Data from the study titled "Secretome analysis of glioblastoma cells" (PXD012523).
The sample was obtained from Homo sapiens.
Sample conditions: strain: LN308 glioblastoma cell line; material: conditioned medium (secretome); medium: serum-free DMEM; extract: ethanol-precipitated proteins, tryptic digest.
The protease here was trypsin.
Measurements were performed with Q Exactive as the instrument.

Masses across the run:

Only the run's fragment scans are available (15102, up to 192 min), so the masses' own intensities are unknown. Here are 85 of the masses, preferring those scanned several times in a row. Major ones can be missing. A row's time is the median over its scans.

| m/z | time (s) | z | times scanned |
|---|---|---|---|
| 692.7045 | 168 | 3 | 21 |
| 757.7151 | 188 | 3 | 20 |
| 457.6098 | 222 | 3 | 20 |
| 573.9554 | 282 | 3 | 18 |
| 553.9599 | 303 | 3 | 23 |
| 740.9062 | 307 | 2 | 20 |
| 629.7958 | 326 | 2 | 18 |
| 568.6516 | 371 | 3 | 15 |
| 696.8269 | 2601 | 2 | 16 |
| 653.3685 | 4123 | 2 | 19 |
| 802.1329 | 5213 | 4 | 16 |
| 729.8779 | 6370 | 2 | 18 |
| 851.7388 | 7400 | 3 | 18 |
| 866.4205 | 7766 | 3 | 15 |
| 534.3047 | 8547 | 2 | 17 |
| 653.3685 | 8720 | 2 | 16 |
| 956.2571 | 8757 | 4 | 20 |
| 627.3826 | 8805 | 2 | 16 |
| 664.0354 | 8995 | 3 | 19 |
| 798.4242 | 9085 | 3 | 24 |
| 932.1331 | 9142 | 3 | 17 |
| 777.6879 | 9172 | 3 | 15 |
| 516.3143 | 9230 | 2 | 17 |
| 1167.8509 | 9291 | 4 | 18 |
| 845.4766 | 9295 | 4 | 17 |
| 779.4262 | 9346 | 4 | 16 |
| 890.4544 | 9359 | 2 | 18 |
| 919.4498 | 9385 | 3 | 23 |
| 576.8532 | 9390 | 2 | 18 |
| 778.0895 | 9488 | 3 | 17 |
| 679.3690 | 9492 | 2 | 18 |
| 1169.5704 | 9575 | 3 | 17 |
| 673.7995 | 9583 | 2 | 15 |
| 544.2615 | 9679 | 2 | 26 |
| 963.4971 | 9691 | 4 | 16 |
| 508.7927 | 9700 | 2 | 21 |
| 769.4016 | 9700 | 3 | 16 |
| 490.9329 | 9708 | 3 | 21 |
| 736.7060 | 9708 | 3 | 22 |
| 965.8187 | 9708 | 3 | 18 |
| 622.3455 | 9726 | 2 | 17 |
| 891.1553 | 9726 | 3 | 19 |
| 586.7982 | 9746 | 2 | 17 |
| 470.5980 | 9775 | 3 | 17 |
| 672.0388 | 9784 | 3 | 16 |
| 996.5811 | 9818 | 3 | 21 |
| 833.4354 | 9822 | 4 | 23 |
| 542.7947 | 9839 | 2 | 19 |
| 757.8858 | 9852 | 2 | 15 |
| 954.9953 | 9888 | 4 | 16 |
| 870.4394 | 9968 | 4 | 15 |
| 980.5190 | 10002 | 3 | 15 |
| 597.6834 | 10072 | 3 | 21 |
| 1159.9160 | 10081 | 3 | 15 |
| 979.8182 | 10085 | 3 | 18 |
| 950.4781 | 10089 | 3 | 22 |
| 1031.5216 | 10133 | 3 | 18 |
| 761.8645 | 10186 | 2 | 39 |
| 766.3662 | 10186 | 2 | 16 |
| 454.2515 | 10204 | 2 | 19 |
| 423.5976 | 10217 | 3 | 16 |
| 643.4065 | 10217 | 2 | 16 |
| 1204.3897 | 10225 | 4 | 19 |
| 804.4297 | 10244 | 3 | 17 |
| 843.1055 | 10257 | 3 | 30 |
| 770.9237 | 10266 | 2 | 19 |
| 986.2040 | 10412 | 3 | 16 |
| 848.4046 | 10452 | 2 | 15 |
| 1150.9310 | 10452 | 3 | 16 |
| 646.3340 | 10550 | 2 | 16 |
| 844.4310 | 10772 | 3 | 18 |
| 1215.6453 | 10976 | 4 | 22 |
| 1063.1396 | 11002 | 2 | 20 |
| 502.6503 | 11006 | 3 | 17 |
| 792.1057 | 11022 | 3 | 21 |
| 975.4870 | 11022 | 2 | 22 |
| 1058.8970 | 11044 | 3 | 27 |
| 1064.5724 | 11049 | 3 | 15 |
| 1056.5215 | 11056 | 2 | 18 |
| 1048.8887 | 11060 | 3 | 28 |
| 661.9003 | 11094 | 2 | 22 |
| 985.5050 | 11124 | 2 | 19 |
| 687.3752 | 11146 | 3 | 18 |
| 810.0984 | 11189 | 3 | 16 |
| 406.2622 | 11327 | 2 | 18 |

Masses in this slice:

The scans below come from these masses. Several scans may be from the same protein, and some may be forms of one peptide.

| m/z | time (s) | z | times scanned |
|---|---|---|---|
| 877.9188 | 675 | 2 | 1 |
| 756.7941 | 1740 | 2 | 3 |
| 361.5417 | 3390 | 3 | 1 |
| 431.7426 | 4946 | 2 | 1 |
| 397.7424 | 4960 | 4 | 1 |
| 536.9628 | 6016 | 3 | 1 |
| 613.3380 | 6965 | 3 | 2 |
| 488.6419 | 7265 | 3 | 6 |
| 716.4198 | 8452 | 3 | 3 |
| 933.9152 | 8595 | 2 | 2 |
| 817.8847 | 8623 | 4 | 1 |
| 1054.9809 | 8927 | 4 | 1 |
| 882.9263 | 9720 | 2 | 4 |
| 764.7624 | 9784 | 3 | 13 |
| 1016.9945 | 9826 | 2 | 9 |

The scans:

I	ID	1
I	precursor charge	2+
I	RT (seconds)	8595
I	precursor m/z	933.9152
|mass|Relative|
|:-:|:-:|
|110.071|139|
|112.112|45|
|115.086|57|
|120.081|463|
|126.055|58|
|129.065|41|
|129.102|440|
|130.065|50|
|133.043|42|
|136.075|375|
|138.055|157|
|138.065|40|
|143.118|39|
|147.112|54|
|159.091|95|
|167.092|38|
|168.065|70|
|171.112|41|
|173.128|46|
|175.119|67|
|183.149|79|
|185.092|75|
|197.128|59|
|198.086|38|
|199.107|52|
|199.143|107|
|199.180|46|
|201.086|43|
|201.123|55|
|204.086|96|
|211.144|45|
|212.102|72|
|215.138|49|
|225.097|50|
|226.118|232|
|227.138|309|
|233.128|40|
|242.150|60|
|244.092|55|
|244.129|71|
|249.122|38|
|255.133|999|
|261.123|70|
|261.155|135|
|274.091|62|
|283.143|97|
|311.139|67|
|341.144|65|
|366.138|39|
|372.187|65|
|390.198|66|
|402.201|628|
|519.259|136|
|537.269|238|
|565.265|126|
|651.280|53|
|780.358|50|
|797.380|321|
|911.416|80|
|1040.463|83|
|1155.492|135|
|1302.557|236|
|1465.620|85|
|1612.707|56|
Top candidate: [+26.0157]-IDFYFDENPYFENK
Match probability: 90%
Source protein: Protein SET (SET, Q01105) (or a close relative)
Explained peaks: 112.112 a1 | 120.081 immonium F | 129.102 y1-H2O | 136.075 immonium Y | 147.112 y1 | 212.102 NP internal | 227.138 a2 | 233.128 PY-CO internal | 244.092 EN internal | 244.129 y2-NH3 | 255.133 b2 | 261.123 PY internal | 261.155 y2 | 283.143 FY-CO internal | 311.139 FY internal | 341.144 ENP internal | 372.187 y3-H2O | 390.198 y3 | 402.201 b3 | 519.259 y4-H2O | 537.269 y4 | 565.265 b4 | 651.280 PYFEN internal | 780.358 y6-NH3 | 797.380 y6 | 911.416 y7 | 1040.463 y8 | 1155.492 y9 | 1302.557 y10 | 1465.620 y11

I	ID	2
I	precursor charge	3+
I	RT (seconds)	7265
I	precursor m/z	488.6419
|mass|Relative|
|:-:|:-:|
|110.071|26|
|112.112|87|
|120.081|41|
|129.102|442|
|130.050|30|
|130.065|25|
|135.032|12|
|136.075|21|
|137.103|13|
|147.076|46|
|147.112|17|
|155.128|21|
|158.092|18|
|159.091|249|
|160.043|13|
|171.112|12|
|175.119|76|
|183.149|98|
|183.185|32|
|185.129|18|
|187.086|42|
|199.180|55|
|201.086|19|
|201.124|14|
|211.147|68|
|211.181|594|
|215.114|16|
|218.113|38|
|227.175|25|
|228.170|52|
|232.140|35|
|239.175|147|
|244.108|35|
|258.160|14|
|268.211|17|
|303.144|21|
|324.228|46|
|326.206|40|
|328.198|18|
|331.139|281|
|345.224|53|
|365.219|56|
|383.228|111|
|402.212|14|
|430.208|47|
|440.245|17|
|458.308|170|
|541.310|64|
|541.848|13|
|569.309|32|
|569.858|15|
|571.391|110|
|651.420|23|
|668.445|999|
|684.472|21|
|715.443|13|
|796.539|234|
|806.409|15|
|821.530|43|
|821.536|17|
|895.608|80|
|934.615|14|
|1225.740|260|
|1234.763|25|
Top candidate: [+26.0157]-LVSGWVKPIIIGR
Match probability: 85%
Competing matches: other [15%]
Source protein: Isocitrate dehydrogenase [NADP] cytoplasmic (IDH1, O75874)
Explained peaks: 112.112 a1 | 158.092 y1-NH3 | 159.091 immonium W | 171.112 IG internal | 175.119 y1 | 199.180 II-CO internal | 211.181 a2 | 215.114 y2-NH3 | 227.175 II internal | 228.170 VK internal | 232.140 y2 | 239.175 b2 | 244.108 GW internal | 324.228 PII internal | 326.206 b3 | 328.198 y3-NH3 | 331.139 SGW internal | 345.224 y3 | 365.219 b4-H2O | 383.228 b4 | 430.208 VSGW internal | 458.308 y4 | 541.310 a5 | 569.309 b5 | 569.858 y10 2+ | 571.391 y5 | 651.420 y6-NH3 | 668.445 y6 | 796.539 y7 | 895.608 y8 | 1225.740 y11

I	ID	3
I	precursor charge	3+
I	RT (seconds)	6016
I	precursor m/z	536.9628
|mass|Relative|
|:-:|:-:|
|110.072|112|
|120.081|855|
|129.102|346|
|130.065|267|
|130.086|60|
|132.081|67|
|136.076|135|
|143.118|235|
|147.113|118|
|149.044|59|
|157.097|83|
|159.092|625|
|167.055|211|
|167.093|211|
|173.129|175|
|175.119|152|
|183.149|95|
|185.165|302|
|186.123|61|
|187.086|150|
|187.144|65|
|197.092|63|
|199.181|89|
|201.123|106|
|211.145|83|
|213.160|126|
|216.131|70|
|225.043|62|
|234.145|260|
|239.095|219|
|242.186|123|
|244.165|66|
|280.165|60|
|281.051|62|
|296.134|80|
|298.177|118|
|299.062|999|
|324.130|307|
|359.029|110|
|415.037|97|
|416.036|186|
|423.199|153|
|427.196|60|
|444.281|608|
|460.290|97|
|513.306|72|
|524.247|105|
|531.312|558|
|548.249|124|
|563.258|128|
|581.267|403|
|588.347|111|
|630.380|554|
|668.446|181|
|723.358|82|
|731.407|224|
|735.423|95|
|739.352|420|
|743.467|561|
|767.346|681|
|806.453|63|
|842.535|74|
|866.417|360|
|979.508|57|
Top candidate: [+57.0215]-HEVTGWVLVSPLSK
Match probability: 45%
Competing matches: H[+57.0215]EVTGWVLVSPLSK [25%]; other [30%]
Source protein: Insulin-like growth factor-binding protein 7 (IGFBP7, Q16270), if the peptide is right
Explained peaks, assuming the first: 110.072 immonium H | 129.102 y1-H2O | 130.086 y1-NH3 | 147.113 y1 | 159.092 immonium W | 167.093 a1 | 173.129 VT-CO internal | 183.149 PL-CO internal | 185.165 VL-CO internal | 201.123 VT internal | 211.145 PL internal | 213.160 VL internal | 216.131 y2-H2O | 234.145 y2 | 280.165 SPL-H2O internal | 296.134 a2 | 298.177 SPL internal | 324.130 b2 | 423.199 b3 | 444.281 y4 | 513.306 y5-H2O | 524.247 b4 | 531.312 y5 | 563.258 b5-H2O | 581.267 b5 | 630.380 y6 | 739.352 a6 | 743.467 y7 | 767.346 b6 | 842.535 y8 | 866.417 b7 | 979.508 b8

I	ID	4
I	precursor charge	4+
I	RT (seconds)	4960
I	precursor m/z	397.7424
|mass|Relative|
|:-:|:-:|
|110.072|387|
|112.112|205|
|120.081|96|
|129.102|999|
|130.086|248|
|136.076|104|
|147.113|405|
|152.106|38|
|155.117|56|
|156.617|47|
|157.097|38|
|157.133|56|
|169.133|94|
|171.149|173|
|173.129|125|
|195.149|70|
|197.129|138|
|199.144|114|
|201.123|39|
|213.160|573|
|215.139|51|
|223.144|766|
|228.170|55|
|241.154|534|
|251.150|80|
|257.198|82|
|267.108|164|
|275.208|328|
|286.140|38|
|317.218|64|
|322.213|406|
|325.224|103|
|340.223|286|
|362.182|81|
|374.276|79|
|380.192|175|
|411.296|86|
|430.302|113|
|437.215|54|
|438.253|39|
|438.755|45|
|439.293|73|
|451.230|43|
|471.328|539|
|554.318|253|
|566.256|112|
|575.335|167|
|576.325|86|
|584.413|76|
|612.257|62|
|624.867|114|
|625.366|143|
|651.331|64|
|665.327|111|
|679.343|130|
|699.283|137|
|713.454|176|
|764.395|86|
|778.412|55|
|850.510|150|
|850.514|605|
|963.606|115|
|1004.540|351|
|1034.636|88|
Top candidate: [+26.0157]-ITVVDALHEIPVKK
Match probability: 85%
Competing matches: other [15%]
Source protein: Insulin-like growth factor-binding protein 7 (IGFBP7, Q16270)
Explained peaks: 110.072 immonium H | 112.112 a1 | 129.102 y1-H2O | 130.086 y1-NH3 | 147.113 y1 | 169.133 PV-CO internal | 171.149 VV-CO internal | 173.129 TV-CO internal | 197.129 PV internal | 199.144 VV internal | 201.123 TV internal | 213.160 a2 | 223.144 b2-H2O | 228.170 VK internal | 241.154 b2 | 251.150 LH internal | 257.198 y2-H2O | 267.108 HE internal | 275.208 y2 | 286.140 VDA internal | 322.213 b3-H2O | 325.224 PVK internal | 340.223 b3 | 362.182 LHE-H2O internal | 374.276 y3 | 380.192 LHE internal | 411.296 a4 | 437.215 DALH internal | 438.253 b8 2+ | 439.293 b4 | 451.230 ALHE internal | 471.328 y4 | 554.318 b5 | 575.335 y10 2+ | 584.413 y5 | 624.867 y11 2+ | 625.366 y11 2+ isotope | 713.454 y6 | 850.514 y7 | 963.606 y8 | 1004.540 b9 | 1034.636 y9

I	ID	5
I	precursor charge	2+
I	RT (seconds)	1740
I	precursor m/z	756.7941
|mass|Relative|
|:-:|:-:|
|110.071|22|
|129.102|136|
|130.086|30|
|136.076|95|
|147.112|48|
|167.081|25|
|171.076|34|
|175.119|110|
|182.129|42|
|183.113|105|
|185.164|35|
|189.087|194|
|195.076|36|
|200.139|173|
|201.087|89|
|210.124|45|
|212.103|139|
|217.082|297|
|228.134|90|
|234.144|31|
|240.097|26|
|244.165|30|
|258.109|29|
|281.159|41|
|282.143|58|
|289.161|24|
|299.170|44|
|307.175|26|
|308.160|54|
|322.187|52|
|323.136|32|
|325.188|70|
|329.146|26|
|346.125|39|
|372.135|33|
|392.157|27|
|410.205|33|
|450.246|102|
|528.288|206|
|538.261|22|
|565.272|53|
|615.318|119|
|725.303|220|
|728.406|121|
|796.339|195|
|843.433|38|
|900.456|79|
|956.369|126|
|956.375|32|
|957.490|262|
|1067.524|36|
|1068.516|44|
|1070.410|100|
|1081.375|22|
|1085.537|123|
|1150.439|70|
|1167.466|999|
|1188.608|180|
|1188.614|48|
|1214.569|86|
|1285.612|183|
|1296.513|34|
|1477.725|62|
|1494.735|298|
Top candidate: SEEPNC[+57.0215]AC[+57.0215]DQFR
Match probability: 99%
Source protein: Low-density lipoprotein receptor-related protein 12 (LRP12, Q9Y561)
Explained peaks: 175.119 y1 | 189.087 a2 | 212.103 PN internal | 217.082 b2 | 322.187 y2 | 346.125 b3 | 372.135 PNC[+57.0215] internal | 450.246 y3 | 565.272 y4 | 725.303 y5 | 796.339 y6 | 956.369 y7 | 1070.410 y8 | 1150.439 y9-NH3 | 1167.466 y9 | 1296.513 y10

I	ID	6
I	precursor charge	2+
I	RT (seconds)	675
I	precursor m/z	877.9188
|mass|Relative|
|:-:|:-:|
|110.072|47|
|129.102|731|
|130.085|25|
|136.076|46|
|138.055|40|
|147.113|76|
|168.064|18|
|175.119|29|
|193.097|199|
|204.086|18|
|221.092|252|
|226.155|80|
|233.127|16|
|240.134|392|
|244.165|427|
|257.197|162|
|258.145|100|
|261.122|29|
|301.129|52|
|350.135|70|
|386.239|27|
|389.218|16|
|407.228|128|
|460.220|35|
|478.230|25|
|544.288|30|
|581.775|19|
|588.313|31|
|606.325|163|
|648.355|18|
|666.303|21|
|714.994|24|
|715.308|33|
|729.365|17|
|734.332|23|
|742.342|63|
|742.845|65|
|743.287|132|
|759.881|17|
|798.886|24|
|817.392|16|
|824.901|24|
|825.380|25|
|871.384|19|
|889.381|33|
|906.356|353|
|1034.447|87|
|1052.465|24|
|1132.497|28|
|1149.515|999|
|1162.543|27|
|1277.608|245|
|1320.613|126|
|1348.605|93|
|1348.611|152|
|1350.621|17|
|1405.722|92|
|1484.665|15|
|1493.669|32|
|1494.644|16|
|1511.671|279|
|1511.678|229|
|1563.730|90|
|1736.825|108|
Top candidate: GYEKKPYC[+57.0215]NAHYPK
Match probability: 99%
Source protein: LIM and SH3 domain protein 1 (LASP1, Q14847) (or a close relative)
Explained peaks: 110.072 immonium H | 129.102 y1-H2O | 130.085 y1-NH3 | 136.076 immonium Y | 147.113 y1 | 193.097 a2 | 221.092 b2 | 226.155 y2-H2O | 233.127 PY-CO internal | 240.134 EK-H2O internal | 244.165 y2 | 257.197 KK internal | 258.145 EK internal | 261.122 PY internal | 301.129 HY internal | 350.135 b3 | 386.239 EKK internal | 389.218 y3-H2O | 407.228 y3 | 460.220 b4-H2O | 478.230 b4 | 544.288 y4 | 588.313 b5-H2O | 606.325 b5 | 729.365 y6 | 1052.465 y8 | 1132.497 y9-NH3 | 1149.515 y9 | 1277.608 y10 | 1320.613 a11 | 1348.611 b11 | 1493.669 b12-H2O | 1494.644 b12-NH3 | 1511.671 b12

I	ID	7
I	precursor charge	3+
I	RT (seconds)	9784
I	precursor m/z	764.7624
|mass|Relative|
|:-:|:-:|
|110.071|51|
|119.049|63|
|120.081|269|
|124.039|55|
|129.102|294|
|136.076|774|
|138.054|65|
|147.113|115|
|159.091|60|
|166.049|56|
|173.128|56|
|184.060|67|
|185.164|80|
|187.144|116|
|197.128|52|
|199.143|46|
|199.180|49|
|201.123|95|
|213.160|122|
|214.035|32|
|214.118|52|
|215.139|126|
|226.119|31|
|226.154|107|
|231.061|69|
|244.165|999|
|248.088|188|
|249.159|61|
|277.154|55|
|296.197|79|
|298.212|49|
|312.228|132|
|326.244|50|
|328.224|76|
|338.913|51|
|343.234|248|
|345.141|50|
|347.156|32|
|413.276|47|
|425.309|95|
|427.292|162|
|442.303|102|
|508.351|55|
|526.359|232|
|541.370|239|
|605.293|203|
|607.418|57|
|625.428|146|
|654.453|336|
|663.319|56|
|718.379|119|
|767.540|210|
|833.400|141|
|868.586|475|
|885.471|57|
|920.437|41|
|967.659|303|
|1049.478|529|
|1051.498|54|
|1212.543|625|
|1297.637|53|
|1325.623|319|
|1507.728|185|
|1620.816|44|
Top candidate: KDDFVLDSEYLVTLLVVVPK
Match probability: 99%
Source protein: V-type proton ATPase subunit C 1 (ATP6V1C1, P21283)
Explained peaks: 120.081 immonium F | 129.102 y1-H2O | 136.076 immonium Y | 147.113 y1 | 173.128 VT-CO internal | 185.164 VL-CO internal | 187.144 TL-CO internal | 197.128 VP internal | 199.143 VV internal | 201.123 VT internal | 213.160 VL internal | 215.139 TL internal | 226.119 b2-H2O | 226.154 y2-H2O | 231.061 DD internal | 244.165 y2 | 249.159 YL-CO internal | 277.154 YL internal | 296.197 VVP internal | 298.212 VVV internal | 312.228 LVV internal | 326.244 LLV internal | 328.224 TLL internal | 343.234 y3 | 425.309 LLVV internal | 427.292 LVTL internal | 442.303 y4 | 541.370 y5 | 605.293 b5 | 654.453 y6 | 663.319 b11 2+ | 718.379 b6 | 767.540 y7 | 833.400 b7 | 868.586 y8 | 920.437 b8 | 967.659 y9 | 1049.478 b9 | 1212.543 b10 | 1297.637 a11 | 1325.623 b11 | 1507.728 b13-H2O | 1620.816 b14-H2O

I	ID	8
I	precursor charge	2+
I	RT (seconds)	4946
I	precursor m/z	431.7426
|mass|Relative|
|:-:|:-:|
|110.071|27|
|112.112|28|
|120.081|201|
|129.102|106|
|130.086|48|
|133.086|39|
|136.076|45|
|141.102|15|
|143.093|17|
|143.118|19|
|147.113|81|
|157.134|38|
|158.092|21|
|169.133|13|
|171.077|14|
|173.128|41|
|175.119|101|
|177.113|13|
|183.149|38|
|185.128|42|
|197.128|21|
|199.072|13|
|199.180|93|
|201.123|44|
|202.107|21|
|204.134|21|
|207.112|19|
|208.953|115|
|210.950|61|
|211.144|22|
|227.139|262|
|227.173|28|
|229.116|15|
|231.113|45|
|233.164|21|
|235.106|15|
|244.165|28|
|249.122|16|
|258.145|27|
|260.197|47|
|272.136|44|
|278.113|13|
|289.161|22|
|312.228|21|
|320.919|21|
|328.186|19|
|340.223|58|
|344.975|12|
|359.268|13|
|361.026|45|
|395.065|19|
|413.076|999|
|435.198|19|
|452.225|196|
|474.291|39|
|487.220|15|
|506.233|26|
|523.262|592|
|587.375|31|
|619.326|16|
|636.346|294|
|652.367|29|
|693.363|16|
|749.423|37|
Top candidate: [+26.0157]-SILFSNR
Match probability: 85%
Competing matches: other [15%]
Source protein: Tetratricopeptide repeat protein 1 (TTC1, Q99614)
Explained peaks: 120.081 immonium F | 158.092 y1-NH3 | 175.119 y1 | 227.139 b2 | 272.136 y2-NH3 | 289.161 y2 | 312.228 a3 | 340.223 b3 | 506.233 y4-NH3 | 523.262 y4 | 636.346 y5 | 749.423 y6

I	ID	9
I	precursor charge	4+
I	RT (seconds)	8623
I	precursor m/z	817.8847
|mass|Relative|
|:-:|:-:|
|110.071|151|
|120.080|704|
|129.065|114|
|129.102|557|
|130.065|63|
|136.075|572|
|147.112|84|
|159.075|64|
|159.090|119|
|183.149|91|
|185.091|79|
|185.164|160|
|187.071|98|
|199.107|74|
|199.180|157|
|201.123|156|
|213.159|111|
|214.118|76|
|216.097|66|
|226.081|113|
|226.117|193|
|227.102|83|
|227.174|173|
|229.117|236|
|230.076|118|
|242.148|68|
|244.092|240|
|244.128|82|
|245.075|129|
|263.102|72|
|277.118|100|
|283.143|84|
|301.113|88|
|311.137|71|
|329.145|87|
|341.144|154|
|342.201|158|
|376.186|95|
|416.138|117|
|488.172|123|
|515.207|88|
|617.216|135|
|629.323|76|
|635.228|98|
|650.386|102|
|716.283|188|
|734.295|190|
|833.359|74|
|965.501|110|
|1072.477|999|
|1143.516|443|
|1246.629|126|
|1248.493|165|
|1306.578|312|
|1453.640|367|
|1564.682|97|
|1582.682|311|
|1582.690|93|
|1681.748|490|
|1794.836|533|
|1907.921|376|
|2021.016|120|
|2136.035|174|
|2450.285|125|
Top candidate: ENFDEVVNDADIILVEFYAPWC[+57.0215]GHC[+57.0215]KK
Match probability: 99%
Source protein: Protein disulfide-isomerase A4 (PDIA4, P13667)
Explained peaks: 110.071 immonium H | 120.080 immonium F | 129.102 y1-H2O | 136.075 immonium Y | 147.112 y1 | 159.075 DA-CO internal | 159.090 immonium W | 185.164 LV-CO internal | 187.071 DA internal | 199.180 II-CO internal | 201.123 EV-CO internal | 213.159 LV internal | 214.118 VN internal | 216.097 a2 | 226.081 b2-H2O | 227.174 II internal | 229.117 EV internal | 230.076 ND internal | 244.092 b2 | 245.075 DE internal | 263.102 FD internal | 277.118 EF internal | 283.143 FY-CO internal | 301.113 NDA internal | 311.137 FY internal | 329.145 VND internal | 342.201 DII internal | 376.186 VEF internal | 416.138 NDAD internal | 488.172 b4-H2O | 515.207 APWC[+57.0215] internal | 617.216 b5-H2O | 635.228 b5 | 716.283 b6-H2O | 734.295 b6 | 833.359 b7 | 1072.477 y8 | 1143.516 y9 | 1248.493 b11 | 1306.578 y10 | 1453.640 y11 | 1564.682 y12-H2O | 1582.690 y12 | 1681.748 y13 | 1794.836 y14 | 1907.921 y15 | 2021.016 y16 | 2136.035 y17

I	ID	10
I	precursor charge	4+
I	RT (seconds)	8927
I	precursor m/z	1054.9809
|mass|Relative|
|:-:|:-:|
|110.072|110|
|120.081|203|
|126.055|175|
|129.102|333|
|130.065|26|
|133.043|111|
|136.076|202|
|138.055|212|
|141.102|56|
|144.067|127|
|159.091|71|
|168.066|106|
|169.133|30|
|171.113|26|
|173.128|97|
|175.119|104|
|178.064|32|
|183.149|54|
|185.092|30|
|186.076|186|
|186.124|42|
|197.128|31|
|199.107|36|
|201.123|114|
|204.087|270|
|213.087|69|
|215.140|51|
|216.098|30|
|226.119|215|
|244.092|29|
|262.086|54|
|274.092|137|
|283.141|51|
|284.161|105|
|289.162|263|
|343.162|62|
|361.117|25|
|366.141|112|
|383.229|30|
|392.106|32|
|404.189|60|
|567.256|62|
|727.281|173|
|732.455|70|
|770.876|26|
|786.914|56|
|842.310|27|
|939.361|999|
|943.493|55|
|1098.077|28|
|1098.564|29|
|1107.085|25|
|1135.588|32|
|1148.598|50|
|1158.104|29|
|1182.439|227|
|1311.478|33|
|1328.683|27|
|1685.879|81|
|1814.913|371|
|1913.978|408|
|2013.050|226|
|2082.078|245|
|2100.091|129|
Top candidate: KFPSGTFEQISHLVNEVVSLTVTC[+57.0215]C[+57.0215]AEGADPDC[+57.0215]YDNR selected as M+1
Match probability: 90%
Source protein: Vitamin D-binding protein (GC, Q3MHN5, Bos taurus), a common contaminant
Explained peaks: 110.072 immonium H | 120.081 immonium F | 133.043 immonium C(cam) | 136.076 immonium Y | 173.128 IS-CO internal | 175.119 y1 | 185.092 PS internal | 197.128 LT-H2O internal | 201.123 IS internal | 213.087 DP internal | 215.140 LT internal | 216.098 NE-CO internal | 244.092 NE internal | 262.086 TC[+57.0215] internal | 289.162 y2 | 343.162 VNE internal | 361.117 C[+57.0215]AE internal | 392.106 C[+57.0215]C[+57.0215]A internal | 404.189 y3 | 567.256 y4 | 727.281 y5 | 842.310 y6 | 939.361 y7 | 1098.077 b20-H2O 2+ | 1098.564 b20-NH3 2+ | 1107.085 b20 2+ | 1135.588 b10 | 1148.598 b21-H2O 2+ | 1182.439 y10 | 1311.478 y11 | 1328.683 b24-H2O 2+ | 1685.879 b15 | 1814.913 b16 | 1913.978 b17 | 2013.050 b18 | 2082.078 b19-H2O | 2100.091 b19

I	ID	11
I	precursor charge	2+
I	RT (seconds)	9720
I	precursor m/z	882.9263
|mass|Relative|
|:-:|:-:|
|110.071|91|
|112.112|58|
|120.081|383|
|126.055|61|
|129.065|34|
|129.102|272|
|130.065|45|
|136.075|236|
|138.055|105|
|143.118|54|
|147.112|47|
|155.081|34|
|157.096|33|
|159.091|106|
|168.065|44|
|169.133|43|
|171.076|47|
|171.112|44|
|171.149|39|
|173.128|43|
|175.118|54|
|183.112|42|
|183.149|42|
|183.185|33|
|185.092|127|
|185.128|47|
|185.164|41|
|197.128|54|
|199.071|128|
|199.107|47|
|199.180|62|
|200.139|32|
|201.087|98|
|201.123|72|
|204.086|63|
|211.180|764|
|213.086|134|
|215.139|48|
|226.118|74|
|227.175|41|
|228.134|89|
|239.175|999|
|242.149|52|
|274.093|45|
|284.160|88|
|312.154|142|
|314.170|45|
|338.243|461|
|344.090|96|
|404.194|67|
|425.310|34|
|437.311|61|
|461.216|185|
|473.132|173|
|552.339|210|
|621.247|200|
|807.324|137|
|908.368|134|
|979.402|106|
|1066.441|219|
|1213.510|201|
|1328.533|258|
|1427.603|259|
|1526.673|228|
Top candidate: [+26.0157]-LVVVDFSATWC[+57.0215]GPC[+57.0215]K
Match probability: 85%
Competing matches: other [15%]
Source protein: Thioredoxin (TXN, P10599)
Explained peaks: 112.112 a1 | 120.081 immonium F | 129.102 y1-H2O | 147.112 y1 | 155.081 GP internal | 159.091 immonium W | 211.180 a2 | 239.175 b2 | 314.170 VVD internal | 338.243 b3 | 404.194 y3 | 437.311 b4 | 461.216 y4 | 552.339 b5 | 621.247 y5 | 807.324 y6 | 908.368 y7 | 979.402 y8 | 1066.441 y9 | 1213.510 y10 | 1328.533 y11 | 1427.603 y12 | 1526.673 y13

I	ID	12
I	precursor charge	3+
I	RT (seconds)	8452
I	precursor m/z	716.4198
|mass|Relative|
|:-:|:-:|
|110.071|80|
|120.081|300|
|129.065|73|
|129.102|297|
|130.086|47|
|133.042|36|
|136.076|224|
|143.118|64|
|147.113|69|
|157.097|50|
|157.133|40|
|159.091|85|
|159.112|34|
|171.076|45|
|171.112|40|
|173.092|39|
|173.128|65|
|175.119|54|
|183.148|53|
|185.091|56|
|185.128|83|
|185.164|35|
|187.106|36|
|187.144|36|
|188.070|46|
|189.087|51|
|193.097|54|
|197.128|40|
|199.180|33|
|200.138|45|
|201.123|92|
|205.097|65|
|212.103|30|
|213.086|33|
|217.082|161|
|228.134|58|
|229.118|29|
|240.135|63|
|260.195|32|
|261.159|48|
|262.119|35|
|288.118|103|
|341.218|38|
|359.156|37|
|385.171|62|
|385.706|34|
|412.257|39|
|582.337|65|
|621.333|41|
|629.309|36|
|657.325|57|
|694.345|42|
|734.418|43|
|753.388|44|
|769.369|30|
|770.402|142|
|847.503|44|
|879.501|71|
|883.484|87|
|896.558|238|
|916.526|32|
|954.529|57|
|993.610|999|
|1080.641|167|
Top candidate: TDAAALNILALSPPAQNLLLK
Match probability: 99%
Source protein: Lysosomal acid glucosylceramidase (GBA1, P04062)
Explained peaks: 129.102 y1-H2O | 130.086 y1-NH3 | 147.113 y1 | 157.097 SP-CO internal | 157.133 AL-CO internal | 173.128 LS-CO internal | 185.091 SP internal | 185.128 AL internal | 187.144 y3 2+ | 189.087 a2 | 200.138 LN-CO internal | 201.123 LS internal | 217.082 b2 | 228.134 LN internal | 260.195 y2 | 288.118 b3 | 341.218 LNI internal | 359.156 b4 | 412.257 ALNI internal | 621.333 PPAQNL internal | 657.325 b7 | 753.388 b8-NH3 | 770.402 b8 | 883.484 b9 | 896.558 y8 | 954.529 b10 | 993.610 y9 | 1080.641 y10

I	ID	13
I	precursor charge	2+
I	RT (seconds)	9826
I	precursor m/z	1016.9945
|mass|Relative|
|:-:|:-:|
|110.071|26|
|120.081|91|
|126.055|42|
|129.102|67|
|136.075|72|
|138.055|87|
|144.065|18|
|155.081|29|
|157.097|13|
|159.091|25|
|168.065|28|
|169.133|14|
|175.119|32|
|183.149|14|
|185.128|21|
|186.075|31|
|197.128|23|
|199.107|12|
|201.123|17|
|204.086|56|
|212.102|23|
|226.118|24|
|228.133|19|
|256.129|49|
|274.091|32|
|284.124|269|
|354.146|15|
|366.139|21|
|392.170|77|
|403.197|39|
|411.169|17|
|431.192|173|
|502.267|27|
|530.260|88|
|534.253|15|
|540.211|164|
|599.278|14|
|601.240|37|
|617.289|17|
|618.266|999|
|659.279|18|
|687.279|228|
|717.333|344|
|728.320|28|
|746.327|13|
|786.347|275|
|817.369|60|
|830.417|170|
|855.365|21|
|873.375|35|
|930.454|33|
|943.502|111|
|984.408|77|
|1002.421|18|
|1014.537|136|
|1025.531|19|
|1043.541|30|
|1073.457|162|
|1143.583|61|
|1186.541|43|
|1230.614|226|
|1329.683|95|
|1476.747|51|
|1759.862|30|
Top candidate: C[+57.0215]LPGEFVSEALLVPEGC[+57.0215]R
Match probability: 99%
Source protein: Amyloid beta precursor like protein 1 (APLP1, P51693)
Explained peaks: 120.081 immonium F | 155.081 PG internal | 169.133 VP-CO internal | 175.119 y1 | 185.128 AL internal | 197.128 VP internal | 284.124 PGE internal | 392.170 y3 | 431.192 PGEF internal | 530.260 PGEFV internal | 601.240 y5-NH3 | 617.289 PGEFVS internal | 618.266 y5 | 717.333 y6 | 830.417 y7 | 943.502 y8 | 1014.537 y9 | 1143.583 y10 | 1230.614 y11 | 1329.683 y12 | 1476.747 y13 | 1759.862 y16

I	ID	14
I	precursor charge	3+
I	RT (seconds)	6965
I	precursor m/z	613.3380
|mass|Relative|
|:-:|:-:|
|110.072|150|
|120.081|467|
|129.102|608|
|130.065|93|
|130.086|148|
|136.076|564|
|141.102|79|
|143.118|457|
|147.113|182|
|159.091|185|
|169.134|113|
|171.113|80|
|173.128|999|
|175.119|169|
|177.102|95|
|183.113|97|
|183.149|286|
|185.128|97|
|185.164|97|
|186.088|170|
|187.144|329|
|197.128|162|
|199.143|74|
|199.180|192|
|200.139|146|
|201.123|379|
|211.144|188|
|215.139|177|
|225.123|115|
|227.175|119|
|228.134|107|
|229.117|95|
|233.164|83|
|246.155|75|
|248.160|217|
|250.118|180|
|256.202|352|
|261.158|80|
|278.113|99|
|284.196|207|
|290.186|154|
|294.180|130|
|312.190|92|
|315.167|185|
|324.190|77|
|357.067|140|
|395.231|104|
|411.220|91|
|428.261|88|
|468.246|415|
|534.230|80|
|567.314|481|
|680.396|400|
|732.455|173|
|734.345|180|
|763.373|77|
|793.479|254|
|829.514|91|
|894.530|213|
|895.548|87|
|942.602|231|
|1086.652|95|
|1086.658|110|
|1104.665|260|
Top candidate: SINYGQAPLTLLVGYTK
Match probability: 99%
Source protein: Vitamin D-binding protein (GC, Q3MHN5, Bos taurus), a common contaminant
Explained peaks: 129.102 y1-H2O | 130.086 y1-NH3 | 136.076 immonium Y | 147.113 y1 | 173.128 a2 | 183.113 b2-H2O | 183.149 PL-CO internal | 186.088 GQ internal | 187.144 LT-CO internal | 197.128 LT-H2O internal | 199.180 LL-CO internal | 200.139 IN-CO internal | 201.123 b2 | 211.144 PL internal | 215.139 LT internal | 227.175 LL internal | 228.134 IN internal | 248.160 y2 | 250.118 NY-CO internal | 278.113 NY internal | 294.180 PLT-H2O internal | 312.190 PLT internal | 315.167 b3 | 411.220 y3 | 468.246 y4 | 567.314 y5 | 680.396 y6 | 734.345 b7 | 793.479 y7 | 894.530 y8 | 1086.658 y10-H2O | 1104.665 y10

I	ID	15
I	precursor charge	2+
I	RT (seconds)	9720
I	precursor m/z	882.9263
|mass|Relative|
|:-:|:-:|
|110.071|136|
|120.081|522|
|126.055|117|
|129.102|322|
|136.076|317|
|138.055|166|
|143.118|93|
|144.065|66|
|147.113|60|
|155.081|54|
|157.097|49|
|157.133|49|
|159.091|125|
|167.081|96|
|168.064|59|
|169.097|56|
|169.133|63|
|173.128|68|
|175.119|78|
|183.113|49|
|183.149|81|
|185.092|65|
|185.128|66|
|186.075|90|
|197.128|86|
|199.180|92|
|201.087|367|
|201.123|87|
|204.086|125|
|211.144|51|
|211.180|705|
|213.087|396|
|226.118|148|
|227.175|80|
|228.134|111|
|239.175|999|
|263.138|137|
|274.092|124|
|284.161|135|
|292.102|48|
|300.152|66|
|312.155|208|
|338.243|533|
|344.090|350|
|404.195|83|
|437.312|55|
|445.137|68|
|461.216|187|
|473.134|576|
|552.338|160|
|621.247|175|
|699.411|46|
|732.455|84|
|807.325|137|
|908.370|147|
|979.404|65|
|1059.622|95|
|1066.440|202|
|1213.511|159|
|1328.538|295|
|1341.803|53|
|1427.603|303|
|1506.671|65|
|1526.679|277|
Same precursor as scan 11 and at about the same time. The peaks in common include that scan's y6, y7, y8, y9, y10, y11, y12 and y13.
Top candidate: [+26.0157]-LVVVDFSATWC[+57.0215]GPC[+57.0215]K
Match probability: 85%
Competing matches: other [15%]
Source protein: Thioredoxin (TXN, P10599)
Explained peaks: 120.081 immonium F | 129.102 y1-H2O | 147.113 y1 | 155.081 GP internal | 159.091 immonium W | 211.180 a2 | 239.175 b2 | 338.243 b3 | 404.195 y3 | 437.312 b4 | 461.216 y4 | 552.338 b5 | 621.247 y5 | 699.411 b6 | 807.325 y6 | 908.370 y7 | 979.404 y8 | 1066.440 y9 | 1213.511 y10 | 1328.538 y11 | 1427.603 y12 | 1526.679 y13

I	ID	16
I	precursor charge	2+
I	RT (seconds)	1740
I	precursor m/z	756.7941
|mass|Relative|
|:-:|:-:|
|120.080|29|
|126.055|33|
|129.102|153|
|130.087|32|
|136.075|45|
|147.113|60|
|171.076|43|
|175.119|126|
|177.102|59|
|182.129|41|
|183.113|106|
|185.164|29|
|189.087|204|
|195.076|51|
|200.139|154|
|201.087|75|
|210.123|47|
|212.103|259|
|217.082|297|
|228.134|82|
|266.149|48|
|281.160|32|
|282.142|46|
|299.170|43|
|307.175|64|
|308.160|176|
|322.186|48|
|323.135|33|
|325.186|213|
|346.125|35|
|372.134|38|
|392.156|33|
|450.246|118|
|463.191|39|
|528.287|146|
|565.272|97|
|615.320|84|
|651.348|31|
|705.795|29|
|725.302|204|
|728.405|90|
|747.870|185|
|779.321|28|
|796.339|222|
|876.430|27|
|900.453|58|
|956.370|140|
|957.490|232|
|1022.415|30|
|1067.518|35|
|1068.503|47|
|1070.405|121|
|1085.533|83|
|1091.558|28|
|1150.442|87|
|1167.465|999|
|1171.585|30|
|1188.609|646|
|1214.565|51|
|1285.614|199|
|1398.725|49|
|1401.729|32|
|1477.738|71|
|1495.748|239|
The same precursor as scan 5 and at about the same time. Recurring here: that scan's y2, y3, y4, y5, y6, y7, y8 and y9.
Top candidate: SEEPNC[+57.0215]AC[+57.0215]DQFR
Match probability: 99%
Source protein: Low-density lipoprotein receptor-related protein 12 (LRP12, Q9Y561)
Explained peaks: 120.080 immonium F | 175.119 y1 | 189.087 a2 | 217.082 b2 | 322.186 y2 | 346.125 b3 | 372.134 PNC[+57.0215] internal | 450.246 y3 | 565.272 y4 | 725.302 y5 | 796.339 y6 | 956.370 y7 | 1070.405 y8 | 1150.442 y9-NH3 | 1167.465 y9

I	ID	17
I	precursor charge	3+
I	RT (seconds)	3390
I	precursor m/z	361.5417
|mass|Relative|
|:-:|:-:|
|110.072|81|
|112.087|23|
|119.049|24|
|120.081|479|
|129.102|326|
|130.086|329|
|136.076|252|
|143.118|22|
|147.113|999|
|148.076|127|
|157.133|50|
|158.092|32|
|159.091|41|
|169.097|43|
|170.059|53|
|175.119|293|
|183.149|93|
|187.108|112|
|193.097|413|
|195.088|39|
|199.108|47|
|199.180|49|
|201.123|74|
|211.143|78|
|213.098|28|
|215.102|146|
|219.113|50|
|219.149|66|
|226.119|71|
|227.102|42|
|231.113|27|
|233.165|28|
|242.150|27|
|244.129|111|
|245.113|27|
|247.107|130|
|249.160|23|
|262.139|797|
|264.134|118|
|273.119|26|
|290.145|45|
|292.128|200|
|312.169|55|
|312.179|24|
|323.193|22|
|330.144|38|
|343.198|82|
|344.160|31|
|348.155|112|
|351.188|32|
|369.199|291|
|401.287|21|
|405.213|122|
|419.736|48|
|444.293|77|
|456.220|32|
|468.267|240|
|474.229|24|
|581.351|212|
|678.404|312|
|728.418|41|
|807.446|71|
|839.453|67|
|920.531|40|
Top candidate: [+57.0215]-YALPLVGHR
Match probability: 70%
Competing matches: other [30%]
Source protein: Protein disulfide-isomerase A4 (PDIA4, P13667), if the peptide is right
Explained peaks: 110.072 immonium H | 112.087 immonium R-NH3 | 136.076 immonium Y | 158.092 y1-NH3 | 175.119 y1 | 193.097 a1 | 264.134 a2 | 292.128 b2 | 312.179 y2 | 351.188 y3-H2O | 369.199 y3 | 405.213 b3 | 468.267 y4 | 581.351 y5 | 678.404 y6

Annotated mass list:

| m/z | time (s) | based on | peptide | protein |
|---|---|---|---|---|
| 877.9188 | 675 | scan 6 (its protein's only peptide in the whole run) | GYEKKPYC[+57.0215]NAHYPK | LASP1 (or a close relative) (rests on one peptide) |
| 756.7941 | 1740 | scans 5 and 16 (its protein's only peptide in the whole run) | SEEPNC[+57.0215]AC[+57.0215]DQFR | LRP12 (rests on one peptide) |
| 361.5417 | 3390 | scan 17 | [+57.0215]-YALPLVGHR (uncertain) | PDIA4, if the peptide is right |
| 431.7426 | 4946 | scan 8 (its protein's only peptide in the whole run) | [+26.0157]-SILFSNR | TTC1 (rests on one peptide) |
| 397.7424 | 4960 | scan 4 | [+26.0157]-ITVVDALHEIPVKK | IGFBP7 |
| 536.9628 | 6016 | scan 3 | [+57.0215]-HEVTGWVLVSPLSK (only a guess) | IGFBP7, if the peptide is right |
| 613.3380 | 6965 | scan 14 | SINYGQAPLTLLVGYTK | GC of Bos taurus, a contaminant |
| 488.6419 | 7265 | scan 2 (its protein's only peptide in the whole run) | [+26.0157]-LVSGWVKPIIIGR | IDH1 (rests on one peptide) |
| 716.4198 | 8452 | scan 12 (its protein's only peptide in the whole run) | TDAAALNILALSPPAQNLLLK | GBA1 (rests on one peptide) |
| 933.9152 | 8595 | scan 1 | [+26.0157]-IDFYFDENPYFENK | SET (or a close relative) |
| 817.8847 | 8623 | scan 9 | ENFDEVVNDADIILVEFYAPWC[+57.0215]GHC[+57.0215]KK | PDIA4 |
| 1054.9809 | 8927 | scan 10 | KFPSGTFEQISHLVNEVVSLTVTC[+57.0215]C[+57.0215]AEGADPDC[+57.0215]YDNR selected as M+1 | GC of Bos taurus, a contaminant |
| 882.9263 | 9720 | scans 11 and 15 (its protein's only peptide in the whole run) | [+26.0157]-LVVVDFSATWC[+57.0215]GPC[+57.0215]K | TXN (rests on one peptide) |
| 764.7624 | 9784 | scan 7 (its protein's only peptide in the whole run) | KDDFVLDSEYLVTLLVVVPK | ATP6V1C1 (rests on one peptide) |
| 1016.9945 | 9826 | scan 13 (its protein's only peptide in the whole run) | C[+57.0215]LPGEFVSEALLVPEGC[+57.0215]R | APLP1 (rests on one peptide) |

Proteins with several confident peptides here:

- Scans 10 and 14: 2 peptides of Vitamin D-binding protein (GC, Q3MHN5, Bos taurus), a common contaminant. These scans cover residues 51-87 and 164-180 of its 474 residues.